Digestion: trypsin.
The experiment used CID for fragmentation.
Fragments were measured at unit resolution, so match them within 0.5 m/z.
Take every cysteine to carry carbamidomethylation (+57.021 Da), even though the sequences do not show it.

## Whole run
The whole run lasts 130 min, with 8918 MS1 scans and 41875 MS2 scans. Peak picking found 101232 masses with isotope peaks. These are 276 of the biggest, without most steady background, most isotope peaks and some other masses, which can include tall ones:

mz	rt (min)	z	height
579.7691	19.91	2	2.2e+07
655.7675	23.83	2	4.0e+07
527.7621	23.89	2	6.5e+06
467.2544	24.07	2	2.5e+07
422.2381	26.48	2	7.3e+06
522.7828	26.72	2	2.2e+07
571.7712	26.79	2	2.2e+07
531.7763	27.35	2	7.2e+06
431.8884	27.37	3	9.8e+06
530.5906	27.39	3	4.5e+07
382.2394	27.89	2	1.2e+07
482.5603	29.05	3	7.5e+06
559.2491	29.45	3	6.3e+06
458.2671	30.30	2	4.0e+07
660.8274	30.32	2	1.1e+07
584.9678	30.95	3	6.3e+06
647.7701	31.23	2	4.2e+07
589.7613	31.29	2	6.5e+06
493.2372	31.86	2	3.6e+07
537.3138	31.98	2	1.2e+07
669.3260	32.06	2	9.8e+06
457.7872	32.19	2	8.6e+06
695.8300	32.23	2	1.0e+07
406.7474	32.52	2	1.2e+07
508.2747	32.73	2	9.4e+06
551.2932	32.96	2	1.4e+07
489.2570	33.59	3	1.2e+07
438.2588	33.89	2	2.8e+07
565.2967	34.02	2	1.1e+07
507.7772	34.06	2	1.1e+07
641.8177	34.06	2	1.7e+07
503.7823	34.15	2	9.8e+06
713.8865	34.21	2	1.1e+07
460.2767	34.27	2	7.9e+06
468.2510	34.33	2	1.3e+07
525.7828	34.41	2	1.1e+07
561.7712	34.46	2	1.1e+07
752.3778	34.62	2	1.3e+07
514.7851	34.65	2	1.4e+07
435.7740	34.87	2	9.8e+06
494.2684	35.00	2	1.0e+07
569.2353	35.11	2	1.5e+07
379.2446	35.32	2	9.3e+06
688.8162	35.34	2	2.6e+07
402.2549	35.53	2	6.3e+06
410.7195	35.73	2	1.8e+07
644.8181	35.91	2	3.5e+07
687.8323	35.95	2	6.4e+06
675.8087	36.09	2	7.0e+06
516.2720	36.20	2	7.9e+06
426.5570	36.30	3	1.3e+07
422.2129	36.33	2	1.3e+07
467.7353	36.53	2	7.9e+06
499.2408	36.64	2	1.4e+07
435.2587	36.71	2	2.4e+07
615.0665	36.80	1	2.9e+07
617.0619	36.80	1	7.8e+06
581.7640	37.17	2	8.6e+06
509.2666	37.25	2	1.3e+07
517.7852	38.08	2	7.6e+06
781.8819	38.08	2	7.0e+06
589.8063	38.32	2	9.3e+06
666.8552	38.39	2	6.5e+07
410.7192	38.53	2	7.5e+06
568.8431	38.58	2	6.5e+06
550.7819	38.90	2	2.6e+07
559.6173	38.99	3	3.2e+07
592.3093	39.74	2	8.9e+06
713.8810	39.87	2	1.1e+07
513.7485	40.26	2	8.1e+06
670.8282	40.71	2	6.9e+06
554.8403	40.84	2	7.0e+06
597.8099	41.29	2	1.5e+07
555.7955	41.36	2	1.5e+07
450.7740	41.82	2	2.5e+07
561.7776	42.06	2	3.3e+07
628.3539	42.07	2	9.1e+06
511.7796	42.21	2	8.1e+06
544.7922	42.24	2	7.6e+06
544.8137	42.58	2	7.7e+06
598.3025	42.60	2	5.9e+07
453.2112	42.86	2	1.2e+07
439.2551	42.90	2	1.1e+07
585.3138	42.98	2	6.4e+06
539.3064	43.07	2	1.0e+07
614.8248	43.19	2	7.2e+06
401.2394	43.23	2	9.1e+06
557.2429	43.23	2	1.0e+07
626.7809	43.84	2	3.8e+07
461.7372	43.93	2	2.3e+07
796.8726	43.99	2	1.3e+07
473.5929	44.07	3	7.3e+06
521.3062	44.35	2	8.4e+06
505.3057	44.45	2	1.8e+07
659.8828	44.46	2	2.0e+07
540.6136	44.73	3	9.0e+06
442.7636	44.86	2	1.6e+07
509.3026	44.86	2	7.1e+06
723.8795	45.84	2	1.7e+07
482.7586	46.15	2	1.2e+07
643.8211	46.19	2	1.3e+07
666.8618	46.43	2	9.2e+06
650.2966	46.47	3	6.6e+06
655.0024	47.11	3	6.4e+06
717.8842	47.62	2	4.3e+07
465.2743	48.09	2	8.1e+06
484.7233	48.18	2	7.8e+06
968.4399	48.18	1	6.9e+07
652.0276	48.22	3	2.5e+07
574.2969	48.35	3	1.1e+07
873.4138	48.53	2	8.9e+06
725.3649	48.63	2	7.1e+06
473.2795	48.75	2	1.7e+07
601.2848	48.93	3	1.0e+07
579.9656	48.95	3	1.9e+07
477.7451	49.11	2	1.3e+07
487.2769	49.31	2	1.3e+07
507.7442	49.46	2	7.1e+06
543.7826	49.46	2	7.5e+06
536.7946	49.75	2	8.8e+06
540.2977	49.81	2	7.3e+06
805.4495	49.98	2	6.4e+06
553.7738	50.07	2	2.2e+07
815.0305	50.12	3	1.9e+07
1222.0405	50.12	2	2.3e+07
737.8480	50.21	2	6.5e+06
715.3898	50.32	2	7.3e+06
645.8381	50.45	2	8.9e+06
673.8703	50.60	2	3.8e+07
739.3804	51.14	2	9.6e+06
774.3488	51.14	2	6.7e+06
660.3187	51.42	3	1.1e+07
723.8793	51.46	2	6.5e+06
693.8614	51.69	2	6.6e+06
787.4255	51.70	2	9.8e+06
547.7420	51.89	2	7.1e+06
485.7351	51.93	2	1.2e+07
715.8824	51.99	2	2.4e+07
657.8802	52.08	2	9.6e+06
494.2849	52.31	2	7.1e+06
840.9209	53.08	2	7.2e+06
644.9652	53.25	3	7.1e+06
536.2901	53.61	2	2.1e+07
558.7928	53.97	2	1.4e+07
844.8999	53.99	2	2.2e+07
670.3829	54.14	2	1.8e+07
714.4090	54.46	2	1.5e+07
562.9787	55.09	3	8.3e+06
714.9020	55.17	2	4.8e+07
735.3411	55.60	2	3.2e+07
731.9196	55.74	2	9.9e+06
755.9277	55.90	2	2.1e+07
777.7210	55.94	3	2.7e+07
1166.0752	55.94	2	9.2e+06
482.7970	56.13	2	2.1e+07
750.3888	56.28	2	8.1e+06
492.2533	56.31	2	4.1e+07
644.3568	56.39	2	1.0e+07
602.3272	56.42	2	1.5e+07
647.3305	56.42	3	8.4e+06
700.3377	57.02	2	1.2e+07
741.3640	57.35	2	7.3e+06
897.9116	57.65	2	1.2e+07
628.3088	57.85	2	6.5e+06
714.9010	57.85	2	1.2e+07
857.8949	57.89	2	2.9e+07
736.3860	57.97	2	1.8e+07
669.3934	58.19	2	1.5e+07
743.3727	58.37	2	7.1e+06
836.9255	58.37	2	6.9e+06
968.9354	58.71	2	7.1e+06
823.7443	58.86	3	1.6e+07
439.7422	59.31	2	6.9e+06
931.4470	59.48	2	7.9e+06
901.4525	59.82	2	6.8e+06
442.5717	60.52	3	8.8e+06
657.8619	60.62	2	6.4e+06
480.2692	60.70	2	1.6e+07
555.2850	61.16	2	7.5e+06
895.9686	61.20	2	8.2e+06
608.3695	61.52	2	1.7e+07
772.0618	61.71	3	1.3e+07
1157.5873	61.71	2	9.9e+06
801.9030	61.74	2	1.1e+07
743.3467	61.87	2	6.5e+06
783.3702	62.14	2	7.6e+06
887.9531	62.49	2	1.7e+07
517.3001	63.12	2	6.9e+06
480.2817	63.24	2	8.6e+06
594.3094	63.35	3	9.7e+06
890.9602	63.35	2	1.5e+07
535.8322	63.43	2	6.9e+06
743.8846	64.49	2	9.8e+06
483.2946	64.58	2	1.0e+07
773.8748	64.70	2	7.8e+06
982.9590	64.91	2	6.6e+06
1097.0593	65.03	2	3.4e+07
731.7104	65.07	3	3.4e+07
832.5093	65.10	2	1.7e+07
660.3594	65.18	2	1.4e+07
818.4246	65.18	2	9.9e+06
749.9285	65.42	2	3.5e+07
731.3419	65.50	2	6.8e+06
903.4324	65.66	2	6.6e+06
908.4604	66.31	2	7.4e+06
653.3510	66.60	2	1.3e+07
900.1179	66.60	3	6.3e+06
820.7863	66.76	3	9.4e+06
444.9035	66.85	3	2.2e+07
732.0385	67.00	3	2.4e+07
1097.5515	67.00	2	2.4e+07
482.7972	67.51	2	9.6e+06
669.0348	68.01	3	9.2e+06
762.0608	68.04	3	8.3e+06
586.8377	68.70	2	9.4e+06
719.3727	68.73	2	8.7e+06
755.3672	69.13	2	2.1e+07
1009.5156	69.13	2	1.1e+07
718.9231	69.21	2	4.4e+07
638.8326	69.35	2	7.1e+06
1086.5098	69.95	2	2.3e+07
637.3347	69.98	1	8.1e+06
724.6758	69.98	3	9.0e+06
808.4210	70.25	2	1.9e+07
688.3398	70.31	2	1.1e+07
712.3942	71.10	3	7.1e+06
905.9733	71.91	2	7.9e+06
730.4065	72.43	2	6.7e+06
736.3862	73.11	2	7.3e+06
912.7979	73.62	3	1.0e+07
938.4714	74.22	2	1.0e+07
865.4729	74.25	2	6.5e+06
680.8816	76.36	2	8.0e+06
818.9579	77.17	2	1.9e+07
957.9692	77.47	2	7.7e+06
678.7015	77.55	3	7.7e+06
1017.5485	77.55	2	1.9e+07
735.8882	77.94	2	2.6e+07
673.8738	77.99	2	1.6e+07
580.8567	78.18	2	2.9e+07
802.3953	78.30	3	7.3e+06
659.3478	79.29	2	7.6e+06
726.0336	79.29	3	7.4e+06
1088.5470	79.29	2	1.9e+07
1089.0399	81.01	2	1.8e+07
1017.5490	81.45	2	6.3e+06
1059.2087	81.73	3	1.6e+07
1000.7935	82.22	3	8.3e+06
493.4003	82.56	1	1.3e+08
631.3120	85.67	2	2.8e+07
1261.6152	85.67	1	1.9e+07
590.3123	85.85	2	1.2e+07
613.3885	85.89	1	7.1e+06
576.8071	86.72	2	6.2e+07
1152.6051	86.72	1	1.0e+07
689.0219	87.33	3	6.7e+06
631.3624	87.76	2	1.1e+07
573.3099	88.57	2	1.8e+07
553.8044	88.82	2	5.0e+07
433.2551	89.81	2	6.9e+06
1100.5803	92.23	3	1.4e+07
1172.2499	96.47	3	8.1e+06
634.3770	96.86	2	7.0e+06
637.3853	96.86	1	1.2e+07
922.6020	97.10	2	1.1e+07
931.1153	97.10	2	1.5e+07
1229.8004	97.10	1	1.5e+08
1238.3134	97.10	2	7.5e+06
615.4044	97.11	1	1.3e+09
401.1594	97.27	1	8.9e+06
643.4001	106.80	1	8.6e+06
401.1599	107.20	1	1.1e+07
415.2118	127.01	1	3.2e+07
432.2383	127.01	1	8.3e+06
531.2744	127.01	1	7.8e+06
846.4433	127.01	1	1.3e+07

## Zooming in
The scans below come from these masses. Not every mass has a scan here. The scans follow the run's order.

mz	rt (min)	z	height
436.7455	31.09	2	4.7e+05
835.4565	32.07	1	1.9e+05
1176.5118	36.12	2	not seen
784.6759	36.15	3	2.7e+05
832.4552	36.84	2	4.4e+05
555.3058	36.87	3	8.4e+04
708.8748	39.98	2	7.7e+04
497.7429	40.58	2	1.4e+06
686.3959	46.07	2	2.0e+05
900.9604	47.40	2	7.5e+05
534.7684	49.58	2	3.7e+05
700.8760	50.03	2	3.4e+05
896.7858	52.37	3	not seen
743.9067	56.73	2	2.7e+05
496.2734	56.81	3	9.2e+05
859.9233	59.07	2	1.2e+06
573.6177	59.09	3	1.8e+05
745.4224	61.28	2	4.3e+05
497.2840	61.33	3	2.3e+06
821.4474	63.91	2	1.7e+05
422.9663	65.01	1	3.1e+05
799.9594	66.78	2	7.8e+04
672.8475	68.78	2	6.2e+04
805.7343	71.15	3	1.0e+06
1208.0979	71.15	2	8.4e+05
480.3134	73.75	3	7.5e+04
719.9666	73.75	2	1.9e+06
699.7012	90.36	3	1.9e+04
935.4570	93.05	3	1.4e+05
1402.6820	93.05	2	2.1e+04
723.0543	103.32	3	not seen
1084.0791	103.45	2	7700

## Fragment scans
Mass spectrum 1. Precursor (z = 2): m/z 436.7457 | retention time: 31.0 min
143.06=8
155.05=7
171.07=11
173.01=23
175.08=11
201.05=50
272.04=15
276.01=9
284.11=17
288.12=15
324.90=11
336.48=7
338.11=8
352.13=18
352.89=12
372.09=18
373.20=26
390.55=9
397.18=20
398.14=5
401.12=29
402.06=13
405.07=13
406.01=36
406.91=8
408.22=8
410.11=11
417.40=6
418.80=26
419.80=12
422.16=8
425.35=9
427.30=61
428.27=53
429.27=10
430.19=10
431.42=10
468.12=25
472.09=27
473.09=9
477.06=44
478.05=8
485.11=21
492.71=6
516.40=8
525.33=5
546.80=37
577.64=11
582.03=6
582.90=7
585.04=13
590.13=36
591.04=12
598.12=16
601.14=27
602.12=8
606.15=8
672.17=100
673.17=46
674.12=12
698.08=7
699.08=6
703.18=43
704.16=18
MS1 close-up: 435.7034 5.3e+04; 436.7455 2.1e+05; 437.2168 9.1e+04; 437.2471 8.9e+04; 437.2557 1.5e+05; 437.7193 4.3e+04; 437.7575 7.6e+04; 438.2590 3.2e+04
Proposed peptide: AEAEALLR
Assignment confidence: high, 99%
Ion assignments:
* 173.01 = a2
* 175.08 = y1
* 201.05 = b2
* 272.04 = b3
* 288.12 = y2
* 401.12 = y3 or b4
* 427.30 = prec-H2O++
* 472.09 = b5 or y4
* 585.04 = b6
* 601.14 = y5
* 602.12 = y5 13C
* 672.17 = y6
* 673.17 = y6 13C
* 698.08 = b7

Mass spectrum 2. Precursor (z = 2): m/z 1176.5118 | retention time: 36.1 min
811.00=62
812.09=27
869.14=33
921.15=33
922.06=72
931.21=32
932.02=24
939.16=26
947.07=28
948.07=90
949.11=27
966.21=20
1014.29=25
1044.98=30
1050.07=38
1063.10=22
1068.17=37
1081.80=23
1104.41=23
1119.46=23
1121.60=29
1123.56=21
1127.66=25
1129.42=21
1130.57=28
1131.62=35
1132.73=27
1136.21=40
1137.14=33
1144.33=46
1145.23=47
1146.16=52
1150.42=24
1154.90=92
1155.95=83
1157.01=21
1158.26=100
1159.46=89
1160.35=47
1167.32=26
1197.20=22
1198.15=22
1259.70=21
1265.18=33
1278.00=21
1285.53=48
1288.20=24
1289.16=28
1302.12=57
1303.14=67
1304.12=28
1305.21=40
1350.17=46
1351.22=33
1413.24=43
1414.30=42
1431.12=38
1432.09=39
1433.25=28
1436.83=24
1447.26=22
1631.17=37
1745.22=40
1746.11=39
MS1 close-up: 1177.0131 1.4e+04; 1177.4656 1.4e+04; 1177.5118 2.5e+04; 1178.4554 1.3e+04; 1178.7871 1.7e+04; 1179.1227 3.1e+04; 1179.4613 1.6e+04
Proposed peptide: VKSEYNSLEFSEQCTNCEK
Assignment confidence: high, 99%
Ion assignments:
* 811.00 = y6
* 812.09 = y6 13C
* 921.15 = b8
* 939.16 = y7
* 1050.07 = b9
* 1068.17 = y8
* 1167.32 = prec-H2O++
* 1197.20 = b10
* 1302.12 = y10
* 1413.24 = b12
* 1414.30 = b12 13C
* 1431.12 = y11
* 1432.09 = y11 13C
* 1631.17 = y13
* 1745.22 = y14
* 1746.11 = y14 13C

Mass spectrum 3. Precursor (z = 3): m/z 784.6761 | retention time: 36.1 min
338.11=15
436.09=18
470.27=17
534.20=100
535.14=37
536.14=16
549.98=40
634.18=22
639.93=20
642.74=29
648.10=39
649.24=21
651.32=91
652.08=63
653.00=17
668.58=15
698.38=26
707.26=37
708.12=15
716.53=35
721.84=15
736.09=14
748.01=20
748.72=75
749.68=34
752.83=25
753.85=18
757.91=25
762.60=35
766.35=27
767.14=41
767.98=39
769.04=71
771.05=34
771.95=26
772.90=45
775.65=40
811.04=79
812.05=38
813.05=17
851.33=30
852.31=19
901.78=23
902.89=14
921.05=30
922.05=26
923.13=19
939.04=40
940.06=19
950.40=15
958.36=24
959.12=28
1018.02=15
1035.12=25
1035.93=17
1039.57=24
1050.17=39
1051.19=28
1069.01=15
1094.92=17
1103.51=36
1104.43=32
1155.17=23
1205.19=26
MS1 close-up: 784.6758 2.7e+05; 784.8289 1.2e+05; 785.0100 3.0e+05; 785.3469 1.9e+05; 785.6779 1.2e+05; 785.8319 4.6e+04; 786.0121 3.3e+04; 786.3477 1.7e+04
Same neutral mass as scan 2, in a different charge state and at about the same time. Shared peaks include scan 2's b9, y6 and y7.
Proposed peptide: VKSEYNSLEFSEQCTNCEK
Assignment confidence: high, 99%
Ion assignments:
* 436.09 = y3
* 549.98 = y4
* 642.74 = b11++ or y10-H2O++
* 651.32 = y10++ or y5
* 707.26 = b12++
* 716.53 = y11++
* 771.05 = b13++
* 772.90 = y12++
* 811.04 = y6
* 812.05 = y6 13C
* 851.33 = b14++
* 901.78 = b15++
* 921.05 = b8 or y7-H2O
* 939.04 = y7
* 940.06 = y7 13C
* 959.12 = b16++
* 1050.17 = b9
* 1051.19 = b9 13C
* 1103.51 = b18++
* 1155.17 = y9

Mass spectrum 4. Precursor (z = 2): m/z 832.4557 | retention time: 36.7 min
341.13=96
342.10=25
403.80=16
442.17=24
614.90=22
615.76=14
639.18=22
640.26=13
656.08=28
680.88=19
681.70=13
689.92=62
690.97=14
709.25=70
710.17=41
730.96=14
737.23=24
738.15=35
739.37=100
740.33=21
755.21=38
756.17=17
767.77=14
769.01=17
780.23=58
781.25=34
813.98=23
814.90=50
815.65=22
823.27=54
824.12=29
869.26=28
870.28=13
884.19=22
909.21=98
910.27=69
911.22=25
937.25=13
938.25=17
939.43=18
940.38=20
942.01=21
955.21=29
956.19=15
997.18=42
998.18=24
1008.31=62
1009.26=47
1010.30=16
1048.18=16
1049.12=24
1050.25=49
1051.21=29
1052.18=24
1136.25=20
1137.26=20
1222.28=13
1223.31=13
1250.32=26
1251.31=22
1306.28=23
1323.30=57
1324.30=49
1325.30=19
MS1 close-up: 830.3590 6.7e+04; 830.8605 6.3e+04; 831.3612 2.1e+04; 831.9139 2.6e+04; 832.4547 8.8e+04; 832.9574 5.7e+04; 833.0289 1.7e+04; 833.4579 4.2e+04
Proposed peptide: SVVQNQVEAPVATPPK
Assignment confidence: high, 99%
Ion assignments:
* 341.13 = y3
* 442.17 = y4
* 656.08 = b6
* 689.92 = y13++
* 709.25 = y7
* 710.17 = y7 13C
* 737.23 = b7-H2O
* 738.15 = b7-NH3
* 739.37 = y14++
* 755.21 = b7
* 756.17 = b7 13C
* 780.23 = y8
* 781.25 = y8 13C
* 823.27 = prec-H2O++
* 884.19 = b8
* 909.21 = y9
* 910.27 = y9 13C
* 937.25 = b9-H2O
* 938.25 = b9-NH3
* 955.21 = b9
* 956.19 = b9 13C
* 1008.31 = y10
* 1009.26 = y10 13C
* 1136.25 = y11
* 1222.28 = b12
* 1250.32 = y12
* 1251.31 = y12 13C

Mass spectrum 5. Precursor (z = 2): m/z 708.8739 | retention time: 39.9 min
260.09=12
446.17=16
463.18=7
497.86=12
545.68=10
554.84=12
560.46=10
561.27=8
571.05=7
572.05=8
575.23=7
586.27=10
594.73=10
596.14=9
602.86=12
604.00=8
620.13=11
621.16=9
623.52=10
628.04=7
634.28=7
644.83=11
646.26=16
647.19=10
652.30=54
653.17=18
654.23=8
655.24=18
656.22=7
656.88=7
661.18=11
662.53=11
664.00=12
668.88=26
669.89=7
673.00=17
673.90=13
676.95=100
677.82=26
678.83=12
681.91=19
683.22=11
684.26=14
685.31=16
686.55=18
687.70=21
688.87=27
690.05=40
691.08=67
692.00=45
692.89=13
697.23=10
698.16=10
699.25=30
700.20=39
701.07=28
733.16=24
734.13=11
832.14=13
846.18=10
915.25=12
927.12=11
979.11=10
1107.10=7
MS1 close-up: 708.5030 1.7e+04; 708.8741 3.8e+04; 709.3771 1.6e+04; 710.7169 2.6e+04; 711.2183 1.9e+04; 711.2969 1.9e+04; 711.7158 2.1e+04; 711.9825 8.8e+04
Proposed peptide: LPVQM[Oxidation]VSAEGELK
Assignment confidence: high, 99%
Ion assignments:
* 260.09 = y2
* 446.17 = y4
* 575.23 = y5
* 646.26 = y6
* 652.30 = y12++
* 684.26 = b6
* 700.20 = prec-H2O++
* 733.16 = y7
* 734.13 = y7 13C

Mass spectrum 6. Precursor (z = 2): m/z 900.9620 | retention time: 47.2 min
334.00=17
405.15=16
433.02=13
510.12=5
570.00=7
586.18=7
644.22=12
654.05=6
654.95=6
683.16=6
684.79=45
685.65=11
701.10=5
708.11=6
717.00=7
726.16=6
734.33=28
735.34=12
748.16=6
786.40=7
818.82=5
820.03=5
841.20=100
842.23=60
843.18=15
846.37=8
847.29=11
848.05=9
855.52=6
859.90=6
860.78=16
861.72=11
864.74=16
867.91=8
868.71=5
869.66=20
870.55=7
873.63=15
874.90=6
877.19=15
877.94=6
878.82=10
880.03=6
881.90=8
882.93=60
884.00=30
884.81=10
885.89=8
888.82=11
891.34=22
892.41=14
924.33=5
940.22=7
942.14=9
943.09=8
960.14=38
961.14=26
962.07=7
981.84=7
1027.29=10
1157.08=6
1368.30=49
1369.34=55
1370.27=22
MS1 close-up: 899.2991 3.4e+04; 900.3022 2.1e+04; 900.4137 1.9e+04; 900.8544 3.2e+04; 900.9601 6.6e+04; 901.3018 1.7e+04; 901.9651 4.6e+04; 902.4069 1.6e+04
Proposed peptide: YAVVPDESVPGTGPASVR
Assignment confidence: fairly high, 90%
Ion assignments:
* 334.00 = b3
* 405.15 = a4
* 433.02 = b4
* 586.18 = y6
* 684.79 = y14++
* 726.16 = y8-H2O
* 734.33 = y15++
* 841.20 = y9
* 842.23 = y9 13C
* 940.22 = y10
* 942.14 = b9-H2O
* 960.14 = b9
* 961.14 = b9 13C
* 1027.29 = y11
* 1368.30 = y14
* 1369.34 = b14
* 1370.27 = b14 13C

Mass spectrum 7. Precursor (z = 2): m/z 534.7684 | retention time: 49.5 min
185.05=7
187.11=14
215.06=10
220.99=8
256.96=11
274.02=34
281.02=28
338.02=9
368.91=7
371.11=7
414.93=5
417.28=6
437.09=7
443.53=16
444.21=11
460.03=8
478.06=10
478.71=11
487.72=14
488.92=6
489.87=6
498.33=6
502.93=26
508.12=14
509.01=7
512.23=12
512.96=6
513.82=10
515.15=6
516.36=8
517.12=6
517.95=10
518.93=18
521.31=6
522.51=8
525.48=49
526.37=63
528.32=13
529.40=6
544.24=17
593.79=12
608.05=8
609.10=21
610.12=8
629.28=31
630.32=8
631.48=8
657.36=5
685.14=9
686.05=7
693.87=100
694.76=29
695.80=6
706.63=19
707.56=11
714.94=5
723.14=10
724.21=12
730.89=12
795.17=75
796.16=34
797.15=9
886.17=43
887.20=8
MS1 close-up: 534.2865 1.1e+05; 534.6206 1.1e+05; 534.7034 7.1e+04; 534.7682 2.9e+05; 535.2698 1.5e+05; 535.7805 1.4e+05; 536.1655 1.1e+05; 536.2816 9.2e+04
Proposed peptide: LCWTAVYR
Assignment confidence: high, 99%
Ion assignments:
* 274.02 = b2
* 338.02 = y2
* 437.09 = y3
* 460.03 = b3
* 478.06 = y7++
* 508.12 = y4
* 525.48 = prec-H2O++
* 526.37 = prec-NH3++
* 609.10 = y5
* 610.12 = y5 13C
* 795.17 = y6
* 796.16 = y6 13C

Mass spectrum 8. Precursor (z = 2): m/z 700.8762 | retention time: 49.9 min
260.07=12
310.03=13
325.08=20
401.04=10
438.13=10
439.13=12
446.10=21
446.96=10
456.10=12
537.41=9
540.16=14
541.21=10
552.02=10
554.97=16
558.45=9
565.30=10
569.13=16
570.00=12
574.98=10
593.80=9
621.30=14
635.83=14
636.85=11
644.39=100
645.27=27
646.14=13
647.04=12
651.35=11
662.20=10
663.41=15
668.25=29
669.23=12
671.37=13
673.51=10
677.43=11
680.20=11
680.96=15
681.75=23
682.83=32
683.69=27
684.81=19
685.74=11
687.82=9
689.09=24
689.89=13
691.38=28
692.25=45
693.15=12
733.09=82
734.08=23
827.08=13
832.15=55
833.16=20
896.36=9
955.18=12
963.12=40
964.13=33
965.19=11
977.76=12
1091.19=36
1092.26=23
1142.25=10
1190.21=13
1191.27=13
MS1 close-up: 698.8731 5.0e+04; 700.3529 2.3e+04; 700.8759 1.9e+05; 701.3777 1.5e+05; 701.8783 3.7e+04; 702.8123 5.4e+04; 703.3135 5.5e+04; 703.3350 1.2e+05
Against scan 5, the neutral mass is about 16.00 Da lighter. The peaks in common include that scan's y2, y4, y5 and y7. Moved by the same mass, divided by the ion's charge: that scan's b6 to 668.25, y12++ to 644.39.
Proposed peptide: LPVQMVSAEGELK
Assignment confidence: high, 99%
Ion assignments:
* 260.07 = y2
* 310.03 = b3
* 438.13 = b4
* 446.10 = y4
* 552.02 = b5-NH3
* 569.13 = b5
* 574.98 = y5
* 644.39 = y12++
* 668.25 = b6
* 669.23 = b6 13C
* 733.09 = y7
* 734.08 = y7 13C
* 832.15 = y8
* 833.16 = y8 13C
* 955.18 = b9
* 963.12 = y9
* 1091.19 = y10
* 1092.26 = y10 13C
* 1190.21 = y11

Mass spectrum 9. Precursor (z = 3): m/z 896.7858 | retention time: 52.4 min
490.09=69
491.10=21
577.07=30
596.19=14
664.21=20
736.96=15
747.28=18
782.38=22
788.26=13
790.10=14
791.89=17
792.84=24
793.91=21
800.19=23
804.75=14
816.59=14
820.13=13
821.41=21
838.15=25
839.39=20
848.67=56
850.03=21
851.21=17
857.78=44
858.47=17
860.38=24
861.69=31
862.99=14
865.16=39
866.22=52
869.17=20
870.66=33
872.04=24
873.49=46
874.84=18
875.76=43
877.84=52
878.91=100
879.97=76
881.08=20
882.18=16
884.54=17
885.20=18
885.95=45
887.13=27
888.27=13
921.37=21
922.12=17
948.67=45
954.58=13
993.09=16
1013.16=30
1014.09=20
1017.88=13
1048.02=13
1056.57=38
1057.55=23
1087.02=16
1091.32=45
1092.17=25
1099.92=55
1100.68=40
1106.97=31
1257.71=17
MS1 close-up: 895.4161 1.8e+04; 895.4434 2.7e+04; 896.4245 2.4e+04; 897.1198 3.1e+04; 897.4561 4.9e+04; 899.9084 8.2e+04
Proposed peptide: LVQVRPVSEVTMDQNAQESSPFAR
Assignment confidence: fairly high, 90%
Ion assignments:
* 792.84 = b7
* 948.67 = b17++
* 1013.16 = b18++
* 1056.57 = b19++
* 1106.97 = y10

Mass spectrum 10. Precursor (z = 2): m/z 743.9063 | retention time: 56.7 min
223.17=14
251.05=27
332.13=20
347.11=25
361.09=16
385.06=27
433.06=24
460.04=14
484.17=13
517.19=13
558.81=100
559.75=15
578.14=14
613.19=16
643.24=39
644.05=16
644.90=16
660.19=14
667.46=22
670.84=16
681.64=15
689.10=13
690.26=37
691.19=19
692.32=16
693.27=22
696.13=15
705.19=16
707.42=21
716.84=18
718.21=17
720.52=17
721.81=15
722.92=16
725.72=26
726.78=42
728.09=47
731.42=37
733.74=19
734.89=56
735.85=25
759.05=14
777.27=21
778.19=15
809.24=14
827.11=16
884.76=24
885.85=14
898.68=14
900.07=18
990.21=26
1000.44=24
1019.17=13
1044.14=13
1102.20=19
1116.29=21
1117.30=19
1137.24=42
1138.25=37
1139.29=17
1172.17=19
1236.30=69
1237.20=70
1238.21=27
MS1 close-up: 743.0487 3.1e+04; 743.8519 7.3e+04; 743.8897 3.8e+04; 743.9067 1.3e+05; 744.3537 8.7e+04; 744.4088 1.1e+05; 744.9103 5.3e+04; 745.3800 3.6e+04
Proposed peptide: HIVFYVDEVPIR
Assignment confidence: high, 99%
Ion assignments:
* 251.05 = b2
* 385.06 = y3
* 484.17 = y4
* 613.19 = y5
* 660.19 = b5
* 728.09 = y6
* 734.89 = prec-H2O++
* 759.05 = b6
* 827.11 = y7
* 990.21 = y8
* 1102.20 = b9
* 1137.24 = y9
* 1138.25 = y9 13C
* 1236.30 = y10

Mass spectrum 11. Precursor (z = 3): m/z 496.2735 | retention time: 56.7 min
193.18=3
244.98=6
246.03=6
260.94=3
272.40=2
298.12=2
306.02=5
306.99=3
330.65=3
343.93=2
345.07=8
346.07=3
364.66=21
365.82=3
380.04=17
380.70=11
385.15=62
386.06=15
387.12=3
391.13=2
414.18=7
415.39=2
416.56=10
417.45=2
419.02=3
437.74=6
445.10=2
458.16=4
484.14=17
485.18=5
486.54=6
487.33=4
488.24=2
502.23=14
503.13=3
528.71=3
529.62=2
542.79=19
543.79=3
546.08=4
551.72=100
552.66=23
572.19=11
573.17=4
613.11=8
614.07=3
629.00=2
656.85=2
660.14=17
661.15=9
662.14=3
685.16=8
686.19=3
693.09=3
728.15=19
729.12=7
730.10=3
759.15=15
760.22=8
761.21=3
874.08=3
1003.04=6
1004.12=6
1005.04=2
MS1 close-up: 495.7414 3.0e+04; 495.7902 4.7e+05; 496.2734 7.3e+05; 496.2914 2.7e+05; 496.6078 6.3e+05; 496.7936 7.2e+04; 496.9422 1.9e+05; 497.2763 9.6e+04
Same neutral mass as scan 10, in a different charge state and at about the same time. The peaks in common include scan 10's b5, b6, y3, y4, y5 and y6.
Proposed peptide: HIVFYVDEVPIR
Assignment confidence: high, 99%
Ion assignments:
* 364.66 = y6++
* 380.04 = b6++
* 385.15 = y3
* 386.06 = y3 13C
* 414.18 = y7++
* 437.74 = b7++
* 484.14 = y4
* 485.18 = y4 13C
* 502.23 = b8++
* 542.79 = b9-H2O++
* 551.72 = b9++
* 613.11 = y5
* 614.07 = y5 13C
* 656.85 = b11++
* 660.14 = b5
* 661.15 = b5 13C
* 728.15 = y6
* 729.12 = y6 13C
* 759.15 = b6
* 760.22 = b6 13C

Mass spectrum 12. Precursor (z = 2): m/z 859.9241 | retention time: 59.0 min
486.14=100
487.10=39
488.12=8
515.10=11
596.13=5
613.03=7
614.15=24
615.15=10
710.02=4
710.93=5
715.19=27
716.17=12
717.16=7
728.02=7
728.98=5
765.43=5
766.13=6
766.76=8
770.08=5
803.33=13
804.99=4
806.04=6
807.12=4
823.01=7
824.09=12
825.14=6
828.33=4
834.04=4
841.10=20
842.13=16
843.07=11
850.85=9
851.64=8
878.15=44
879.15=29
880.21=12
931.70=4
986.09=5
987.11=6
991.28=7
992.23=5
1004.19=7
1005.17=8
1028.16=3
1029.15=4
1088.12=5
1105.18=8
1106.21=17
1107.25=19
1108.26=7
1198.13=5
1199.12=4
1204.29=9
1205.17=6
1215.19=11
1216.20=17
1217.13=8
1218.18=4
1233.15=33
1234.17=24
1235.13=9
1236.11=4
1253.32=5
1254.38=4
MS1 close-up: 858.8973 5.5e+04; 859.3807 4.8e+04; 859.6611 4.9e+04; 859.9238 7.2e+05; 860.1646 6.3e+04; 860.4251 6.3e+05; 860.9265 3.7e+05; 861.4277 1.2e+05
Proposed peptide: STYNFDIYTQPITR
Assignment confidence: high, 99%
Ion assignments:
* 486.14 = y4
* 487.10 = y4 13C
* 613.03 = b5
* 614.15 = y5
* 615.15 = y5 13C
* 710.02 = b6-H2O
* 710.93 = b6-NH3
* 715.19 = y6
* 716.17 = y6 13C
* 728.02 = b6
* 823.01 = b7-H2O
* 824.09 = b7-NH3
* 825.14 = b7-NH3 13C
* 841.10 = b7
* 850.85 = prec-H2O++
* 878.15 = y7
* 879.15 = y7 13C
* 986.09 = b8-H2O
* 987.11 = b8-NH3
* 991.28 = y8
* 992.23 = y8 13C
* 1004.19 = b8
* 1105.18 = b9
* 1106.21 = y9
* 1215.19 = b10-H2O
* 1216.20 = b10-NH3
* 1217.13 = b10-NH3 13C
* 1233.15 = b10
* 1234.17 = b10 13C
* 1253.32 = y10
* 1254.38 = y10 13C

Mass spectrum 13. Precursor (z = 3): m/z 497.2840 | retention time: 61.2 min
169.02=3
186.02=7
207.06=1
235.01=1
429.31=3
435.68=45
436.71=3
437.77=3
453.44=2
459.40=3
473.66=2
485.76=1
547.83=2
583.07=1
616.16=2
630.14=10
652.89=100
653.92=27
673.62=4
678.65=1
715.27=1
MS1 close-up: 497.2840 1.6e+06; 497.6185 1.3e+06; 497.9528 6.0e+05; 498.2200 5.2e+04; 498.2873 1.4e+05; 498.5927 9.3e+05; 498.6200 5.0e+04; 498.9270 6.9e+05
Proposed peptide: ANPIDHLLLENLK
Assignment confidence: fairly high, 90%
Ion assignments:
* 169.02 = b2-NH3
* 186.02 = b2
* 435.68 = y11+++
* 473.66 = y12+++
* 547.83 = y9++
* 630.14 = b6-H2O
* 652.89 = y11++

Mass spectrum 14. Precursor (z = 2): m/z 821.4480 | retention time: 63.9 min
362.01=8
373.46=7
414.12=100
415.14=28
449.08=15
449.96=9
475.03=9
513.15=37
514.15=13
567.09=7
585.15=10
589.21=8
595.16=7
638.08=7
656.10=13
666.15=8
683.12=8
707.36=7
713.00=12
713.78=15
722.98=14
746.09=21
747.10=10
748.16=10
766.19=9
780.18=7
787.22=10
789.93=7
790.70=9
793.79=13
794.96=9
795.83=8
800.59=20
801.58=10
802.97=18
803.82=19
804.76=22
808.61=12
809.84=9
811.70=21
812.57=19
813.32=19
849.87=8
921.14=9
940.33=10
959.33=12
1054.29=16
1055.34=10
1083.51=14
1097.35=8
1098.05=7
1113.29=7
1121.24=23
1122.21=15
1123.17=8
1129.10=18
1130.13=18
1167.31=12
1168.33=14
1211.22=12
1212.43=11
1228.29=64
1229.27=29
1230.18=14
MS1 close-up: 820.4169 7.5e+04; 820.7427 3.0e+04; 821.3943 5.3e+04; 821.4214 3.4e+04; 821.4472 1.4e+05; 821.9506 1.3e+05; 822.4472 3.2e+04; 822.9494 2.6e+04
Proposed peptide: M[Oxidation]VDILNEQGIVPGIK
Assignment confidence: high, 99%
Ion assignments:
* 362.01 = b3
* 414.12 = y4
* 415.14 = y4 13C
* 475.03 = b4
* 513.15 = y5
* 514.15 = y5 13C
* 683.12 = y7
* 940.33 = y9
* 959.33 = b8
* 1054.29 = y10
* 1055.34 = y10 13C
* 1167.31 = y11
* 1228.29 = b11
* 1229.27 = b11 13C

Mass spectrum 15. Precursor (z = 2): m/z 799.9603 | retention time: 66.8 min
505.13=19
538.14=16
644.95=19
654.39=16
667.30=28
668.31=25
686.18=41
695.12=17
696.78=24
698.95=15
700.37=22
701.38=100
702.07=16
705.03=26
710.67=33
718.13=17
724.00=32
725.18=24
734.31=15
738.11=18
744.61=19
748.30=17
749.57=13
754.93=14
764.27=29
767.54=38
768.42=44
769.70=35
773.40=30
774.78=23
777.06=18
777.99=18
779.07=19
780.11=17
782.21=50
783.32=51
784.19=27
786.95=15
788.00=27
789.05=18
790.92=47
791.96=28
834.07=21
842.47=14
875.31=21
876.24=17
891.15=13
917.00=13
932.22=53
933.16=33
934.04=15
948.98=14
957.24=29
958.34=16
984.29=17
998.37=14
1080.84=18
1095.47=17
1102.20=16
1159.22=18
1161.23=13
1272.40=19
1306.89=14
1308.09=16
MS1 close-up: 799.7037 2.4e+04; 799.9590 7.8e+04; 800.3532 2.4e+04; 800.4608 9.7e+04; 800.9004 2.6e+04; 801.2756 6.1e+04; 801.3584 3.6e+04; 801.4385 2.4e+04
Proposed peptide: NLVLGGIGGITVVDGSK
Assignment confidence: high, 99%
Ion assignments:
* 505.13 = y5
* 667.30 = b7
* 686.18 = y15++
* 705.03 = y7
* 724.00 = b8
* 764.27 = b9-NH3
* 790.92 = prec-H2O++
* 875.31 = y9
* 932.22 = y10
* 933.16 = y10 13C
* 1102.20 = y12
* 1159.22 = y13
* 1272.40 = y14

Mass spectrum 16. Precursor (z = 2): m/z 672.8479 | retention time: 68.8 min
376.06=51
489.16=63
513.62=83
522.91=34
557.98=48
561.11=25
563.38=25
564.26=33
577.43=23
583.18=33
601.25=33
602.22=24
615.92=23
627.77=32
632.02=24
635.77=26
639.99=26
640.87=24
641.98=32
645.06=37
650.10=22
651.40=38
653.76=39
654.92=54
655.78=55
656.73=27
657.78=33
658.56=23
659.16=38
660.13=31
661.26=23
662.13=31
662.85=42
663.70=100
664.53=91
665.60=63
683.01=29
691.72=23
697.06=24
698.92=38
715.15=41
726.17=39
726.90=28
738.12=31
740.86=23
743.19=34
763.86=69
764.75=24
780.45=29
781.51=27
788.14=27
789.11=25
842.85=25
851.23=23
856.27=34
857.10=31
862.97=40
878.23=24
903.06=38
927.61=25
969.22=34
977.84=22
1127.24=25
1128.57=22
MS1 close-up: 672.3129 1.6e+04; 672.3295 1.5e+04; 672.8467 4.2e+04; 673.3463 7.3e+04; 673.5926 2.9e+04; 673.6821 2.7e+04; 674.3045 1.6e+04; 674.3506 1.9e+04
Proposed peptide: SMFTYLIIDNK
Assignment confidence: high, 99%
Ion assignments:
* 376.06 = y3
* 489.16 = y4
* 602.22 = y5
* 663.70 = prec-H2O++
* 743.19 = b6
* 856.27 = b7
* 878.23 = y7

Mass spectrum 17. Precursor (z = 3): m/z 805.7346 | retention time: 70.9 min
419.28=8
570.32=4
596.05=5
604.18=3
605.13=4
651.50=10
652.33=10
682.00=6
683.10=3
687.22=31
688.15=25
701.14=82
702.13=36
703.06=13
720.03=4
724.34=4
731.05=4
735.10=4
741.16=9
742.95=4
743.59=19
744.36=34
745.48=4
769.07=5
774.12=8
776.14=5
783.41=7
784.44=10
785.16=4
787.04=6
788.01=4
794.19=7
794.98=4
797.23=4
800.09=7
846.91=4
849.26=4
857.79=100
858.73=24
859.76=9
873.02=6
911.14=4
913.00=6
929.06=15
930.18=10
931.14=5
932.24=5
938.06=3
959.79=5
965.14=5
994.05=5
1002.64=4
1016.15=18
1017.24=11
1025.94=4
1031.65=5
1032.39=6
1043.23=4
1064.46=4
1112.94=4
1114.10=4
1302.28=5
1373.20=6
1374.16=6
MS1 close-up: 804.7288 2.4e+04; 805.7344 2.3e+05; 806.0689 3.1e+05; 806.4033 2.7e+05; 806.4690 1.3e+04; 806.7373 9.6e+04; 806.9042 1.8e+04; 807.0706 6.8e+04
Proposed peptide: SPTAPDLSCPLYAIEVPSEVNR
Assignment confidence: fairly high, 90%
Ion assignments:
* 604.18 = y5
* 651.50 = b12++
* 682.00 = b7
* 687.22 = b13++
* 701.14 = y6
* 702.13 = y6 13C
* 741.16 = a8
* 743.59 = y13++ or b14++
* 769.07 = b8
* 800.09 = y7
* 857.79 = b16++
* 929.06 = b9 or y8
* 1302.28 = b12

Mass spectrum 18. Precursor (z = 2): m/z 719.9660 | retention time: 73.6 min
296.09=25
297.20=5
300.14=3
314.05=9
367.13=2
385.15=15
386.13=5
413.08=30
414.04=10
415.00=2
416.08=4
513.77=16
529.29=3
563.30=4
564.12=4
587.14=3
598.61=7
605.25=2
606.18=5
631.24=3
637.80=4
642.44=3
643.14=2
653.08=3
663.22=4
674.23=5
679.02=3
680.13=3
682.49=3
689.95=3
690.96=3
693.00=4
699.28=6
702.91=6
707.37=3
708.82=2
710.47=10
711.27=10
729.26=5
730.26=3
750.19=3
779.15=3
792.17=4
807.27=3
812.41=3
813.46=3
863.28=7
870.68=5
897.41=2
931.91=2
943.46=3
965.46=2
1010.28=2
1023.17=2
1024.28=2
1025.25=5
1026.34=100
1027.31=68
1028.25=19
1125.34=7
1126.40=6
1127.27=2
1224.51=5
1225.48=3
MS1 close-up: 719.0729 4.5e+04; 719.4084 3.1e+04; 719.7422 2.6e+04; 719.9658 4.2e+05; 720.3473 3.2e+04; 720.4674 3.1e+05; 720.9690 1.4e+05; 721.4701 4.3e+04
Proposed peptide: LTVVPTVTVLGVIK
Assignment confidence: high, 99%
Ion assignments:
* 296.09 = b3-H2O
* 314.05 = b3
* 385.15 = a4
* 413.08 = b4
* 414.04 = b4 13C
* 416.08 = y4
* 513.77 = y10++
* 529.29 = y5
* 729.26 = y7
* 730.26 = y7 13C
* 1026.34 = y10
* 1027.31 = y10 13C
* 1224.51 = y12
* 1225.48 = y12 13C

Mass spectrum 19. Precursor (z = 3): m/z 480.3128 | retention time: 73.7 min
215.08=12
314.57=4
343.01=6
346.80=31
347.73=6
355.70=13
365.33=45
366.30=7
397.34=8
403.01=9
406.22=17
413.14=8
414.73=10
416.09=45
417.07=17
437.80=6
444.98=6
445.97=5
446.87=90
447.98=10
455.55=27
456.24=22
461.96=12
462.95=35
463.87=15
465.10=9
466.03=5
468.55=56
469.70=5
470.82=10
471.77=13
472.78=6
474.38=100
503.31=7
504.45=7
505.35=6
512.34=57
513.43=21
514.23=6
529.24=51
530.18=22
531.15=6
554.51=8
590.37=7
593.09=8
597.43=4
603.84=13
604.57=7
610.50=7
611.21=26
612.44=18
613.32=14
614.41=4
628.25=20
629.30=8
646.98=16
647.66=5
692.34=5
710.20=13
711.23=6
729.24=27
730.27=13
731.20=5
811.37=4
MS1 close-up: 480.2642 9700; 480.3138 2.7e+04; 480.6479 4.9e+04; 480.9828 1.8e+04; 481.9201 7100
The same neutral mass as scan 18, at another charge and at about the same time. Recurring here: that scan's b4, y4, y5 and y7.
Proposed peptide: LTVVPTVTVLGVIK
Assignment confidence: high, 99%
Ion assignments:
* 215.08 = b2
* 314.57 = y6++
* 346.80 = b7-H2O++
* 355.70 = b7++
* 365.33 = y7++
* 413.14 = b4
* 414.73 = y8++
* 416.09 = y4
* 417.07 = y4 13C
* 446.87 = b9-H2O++
* 455.55 = b9++
* 474.38 = prec-H2O+++
* 512.34 = b10++
* 529.24 = y5
* 530.18 = y5 13C
* 590.37 = b12++
* 603.84 = y12-H2O++
* 611.21 = b6
* 628.25 = y6
* 629.30 = y6 13C
* 646.98 = b13++
* 710.20 = b7
* 711.23 = b7 13C
* 729.24 = y7
* 730.27 = y7 13C
* 811.37 = b8

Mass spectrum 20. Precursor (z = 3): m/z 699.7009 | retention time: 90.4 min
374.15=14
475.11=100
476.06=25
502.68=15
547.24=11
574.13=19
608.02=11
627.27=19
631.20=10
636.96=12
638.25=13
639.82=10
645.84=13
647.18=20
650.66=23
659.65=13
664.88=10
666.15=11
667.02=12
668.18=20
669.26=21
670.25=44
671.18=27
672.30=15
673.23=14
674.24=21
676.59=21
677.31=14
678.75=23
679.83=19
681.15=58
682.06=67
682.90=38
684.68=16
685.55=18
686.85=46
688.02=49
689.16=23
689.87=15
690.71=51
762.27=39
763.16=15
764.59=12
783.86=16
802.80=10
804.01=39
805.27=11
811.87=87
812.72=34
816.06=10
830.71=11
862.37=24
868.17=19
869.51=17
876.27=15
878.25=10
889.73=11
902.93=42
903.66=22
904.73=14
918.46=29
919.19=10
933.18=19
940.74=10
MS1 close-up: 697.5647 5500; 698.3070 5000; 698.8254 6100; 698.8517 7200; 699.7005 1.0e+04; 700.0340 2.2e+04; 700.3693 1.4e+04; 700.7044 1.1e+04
Proposed peptide: NFTSQLIEAYNELVTVQK
Assignment confidence: high, 99%
Ion assignments:
* 374.15 = y3
* 475.11 = y4
* 476.06 = y4 13C
* 547.24 = y9++
* 762.27 = b13++
* 811.87 = b14++
* 868.17 = y15++
* 902.93 = b16-H2O++
* 918.46 = y16++

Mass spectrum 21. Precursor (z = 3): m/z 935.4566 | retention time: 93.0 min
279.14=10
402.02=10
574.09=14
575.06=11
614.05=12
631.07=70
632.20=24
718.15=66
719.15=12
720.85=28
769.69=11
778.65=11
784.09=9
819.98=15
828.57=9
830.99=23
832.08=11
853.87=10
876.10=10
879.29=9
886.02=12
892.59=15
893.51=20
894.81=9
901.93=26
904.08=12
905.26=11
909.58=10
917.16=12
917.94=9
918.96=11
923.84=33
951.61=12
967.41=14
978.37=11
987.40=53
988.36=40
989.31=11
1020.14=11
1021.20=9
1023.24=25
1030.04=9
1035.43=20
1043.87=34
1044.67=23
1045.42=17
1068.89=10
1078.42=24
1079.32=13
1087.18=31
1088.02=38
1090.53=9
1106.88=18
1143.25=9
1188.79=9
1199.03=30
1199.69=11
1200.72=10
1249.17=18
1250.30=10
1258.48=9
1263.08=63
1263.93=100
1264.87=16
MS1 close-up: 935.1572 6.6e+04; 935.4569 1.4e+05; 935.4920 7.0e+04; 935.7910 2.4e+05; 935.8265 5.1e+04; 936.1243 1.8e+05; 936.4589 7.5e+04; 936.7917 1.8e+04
Proposed peptide: DSNLMAQLFQTDPELAQAISGGDLNR
Assignment confidence: fairly high, 90%
Ion assignments:
* 402.02 = y3
* 574.09 = y5
* 614.05 = b6-H2O or y6-NH3
* 631.07 = y6
* 718.15 = y7
* 719.15 = y7 13C
* 720.85 = y14++
* 778.65 = y15++
* 828.57 = y16++
* 951.61 = b17++
* 978.37 = b18-H2O++
* 987.40 = b18++
* 1020.14 = b9
* 1021.20 = b9 13C
* 1023.24 = y19++
* 1043.87 = b19++
* 1088.02 = b20++
* 1106.88 = b21-H2O++
* 1258.48 = b24++

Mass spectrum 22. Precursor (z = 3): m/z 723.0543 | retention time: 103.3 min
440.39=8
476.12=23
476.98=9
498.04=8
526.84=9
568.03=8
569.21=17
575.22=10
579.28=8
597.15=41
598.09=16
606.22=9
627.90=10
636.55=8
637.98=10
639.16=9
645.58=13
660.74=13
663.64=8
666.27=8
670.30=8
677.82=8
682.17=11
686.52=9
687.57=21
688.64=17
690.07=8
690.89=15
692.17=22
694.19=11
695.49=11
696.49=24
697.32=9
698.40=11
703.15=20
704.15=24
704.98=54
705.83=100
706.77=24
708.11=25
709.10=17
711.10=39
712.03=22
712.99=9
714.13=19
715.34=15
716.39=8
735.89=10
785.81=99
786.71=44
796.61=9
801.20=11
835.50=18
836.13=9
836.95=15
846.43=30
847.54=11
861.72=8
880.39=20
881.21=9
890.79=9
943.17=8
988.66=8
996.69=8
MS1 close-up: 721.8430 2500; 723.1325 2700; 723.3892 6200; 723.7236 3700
Proposed peptide: VVDALVPLSEMFQYVSTLR
Assignment confidence: fairly high, 90%
Ion assignments:
* 476.12 = y4
* 476.98 = y4 13C
* 575.22 = y5
* 597.15 = b6
* 598.09 = b6 13C
* 785.81 = y13++
* 835.50 = y14++
* 846.43 = b15++

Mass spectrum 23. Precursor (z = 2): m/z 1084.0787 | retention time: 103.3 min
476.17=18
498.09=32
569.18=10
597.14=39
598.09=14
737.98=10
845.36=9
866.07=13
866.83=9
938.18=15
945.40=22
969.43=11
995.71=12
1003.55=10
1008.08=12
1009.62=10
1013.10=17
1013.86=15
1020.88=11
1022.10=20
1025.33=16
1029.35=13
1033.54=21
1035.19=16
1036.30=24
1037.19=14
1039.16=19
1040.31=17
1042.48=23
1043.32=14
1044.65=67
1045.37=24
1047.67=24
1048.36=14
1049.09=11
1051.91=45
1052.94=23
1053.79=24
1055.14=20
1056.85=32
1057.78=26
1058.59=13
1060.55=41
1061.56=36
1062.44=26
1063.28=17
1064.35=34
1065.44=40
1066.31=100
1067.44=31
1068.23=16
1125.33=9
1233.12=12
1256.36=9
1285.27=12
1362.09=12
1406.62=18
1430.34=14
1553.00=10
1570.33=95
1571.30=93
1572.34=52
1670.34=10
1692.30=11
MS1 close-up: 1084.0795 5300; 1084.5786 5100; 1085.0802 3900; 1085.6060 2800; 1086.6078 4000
Proposed peptide: VVDALVPLSEMFQYVSTLR
Assignment confidence: fairly high, 90%
Ion assignments:
* 476.17 = y4
* 498.09 = b5
* 569.18 = a6
* 597.14 = b6
* 598.09 = b6 13C
* 866.07 = y7
* 1256.36 = y10-NH3
* 1570.33 = y13
* 1571.30 = y13 13C

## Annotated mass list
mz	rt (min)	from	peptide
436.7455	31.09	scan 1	AEAEALLR
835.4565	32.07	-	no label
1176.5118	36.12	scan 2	VKSEYNSLEFSEQCTNCEK
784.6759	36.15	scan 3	VKSEYNSLEFSEQCTNCEK
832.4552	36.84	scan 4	SVVQNQVEAPVATPPK
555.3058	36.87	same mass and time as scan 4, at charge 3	SVVQNQVEAPVATPPK
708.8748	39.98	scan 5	LPVQM[Oxidation]VSAEGELK
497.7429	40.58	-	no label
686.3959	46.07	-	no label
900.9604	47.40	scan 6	YAVVPDESVPGTGPASVR
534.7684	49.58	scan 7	LCWTAVYR
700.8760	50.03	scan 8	LPVQMVSAEGELK
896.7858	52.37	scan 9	LVQVRPVSEVTMDQNAQESSPFAR
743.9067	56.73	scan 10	HIVFYVDEVPIR
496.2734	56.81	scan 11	HIVFYVDEVPIR
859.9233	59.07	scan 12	STYNFDIYTQPITR
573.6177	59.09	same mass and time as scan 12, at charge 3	STYNFDIYTQPITR
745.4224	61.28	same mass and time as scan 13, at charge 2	ANPIDHLLLENLK
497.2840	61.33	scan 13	ANPIDHLLLENLK
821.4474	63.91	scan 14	M[Oxidation]VDILNEQGIVPGIK
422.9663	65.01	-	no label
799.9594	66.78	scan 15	NLVLGGIGGITVVDGSK
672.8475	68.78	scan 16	SMFTYLIIDNK
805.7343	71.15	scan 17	SPTAPDLSCPLYAIEVPSEVNR
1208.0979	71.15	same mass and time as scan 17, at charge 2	SPTAPDLSCPLYAIEVPSEVNR
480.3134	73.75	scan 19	LTVVPTVTVLGVIK
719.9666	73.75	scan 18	LTVVPTVTVLGVIK
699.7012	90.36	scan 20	NFTSQLIEAYNELVTVQK
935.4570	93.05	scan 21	DSNLMAQLFQTDPELAQAISGGDLNR
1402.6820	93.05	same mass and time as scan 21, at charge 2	DSNLMAQLFQTDPELAQAISGGDLNR
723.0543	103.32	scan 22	VVDALVPLSEMFQYVSTLR
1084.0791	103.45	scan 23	VVDALVPLSEMFQYVSTLR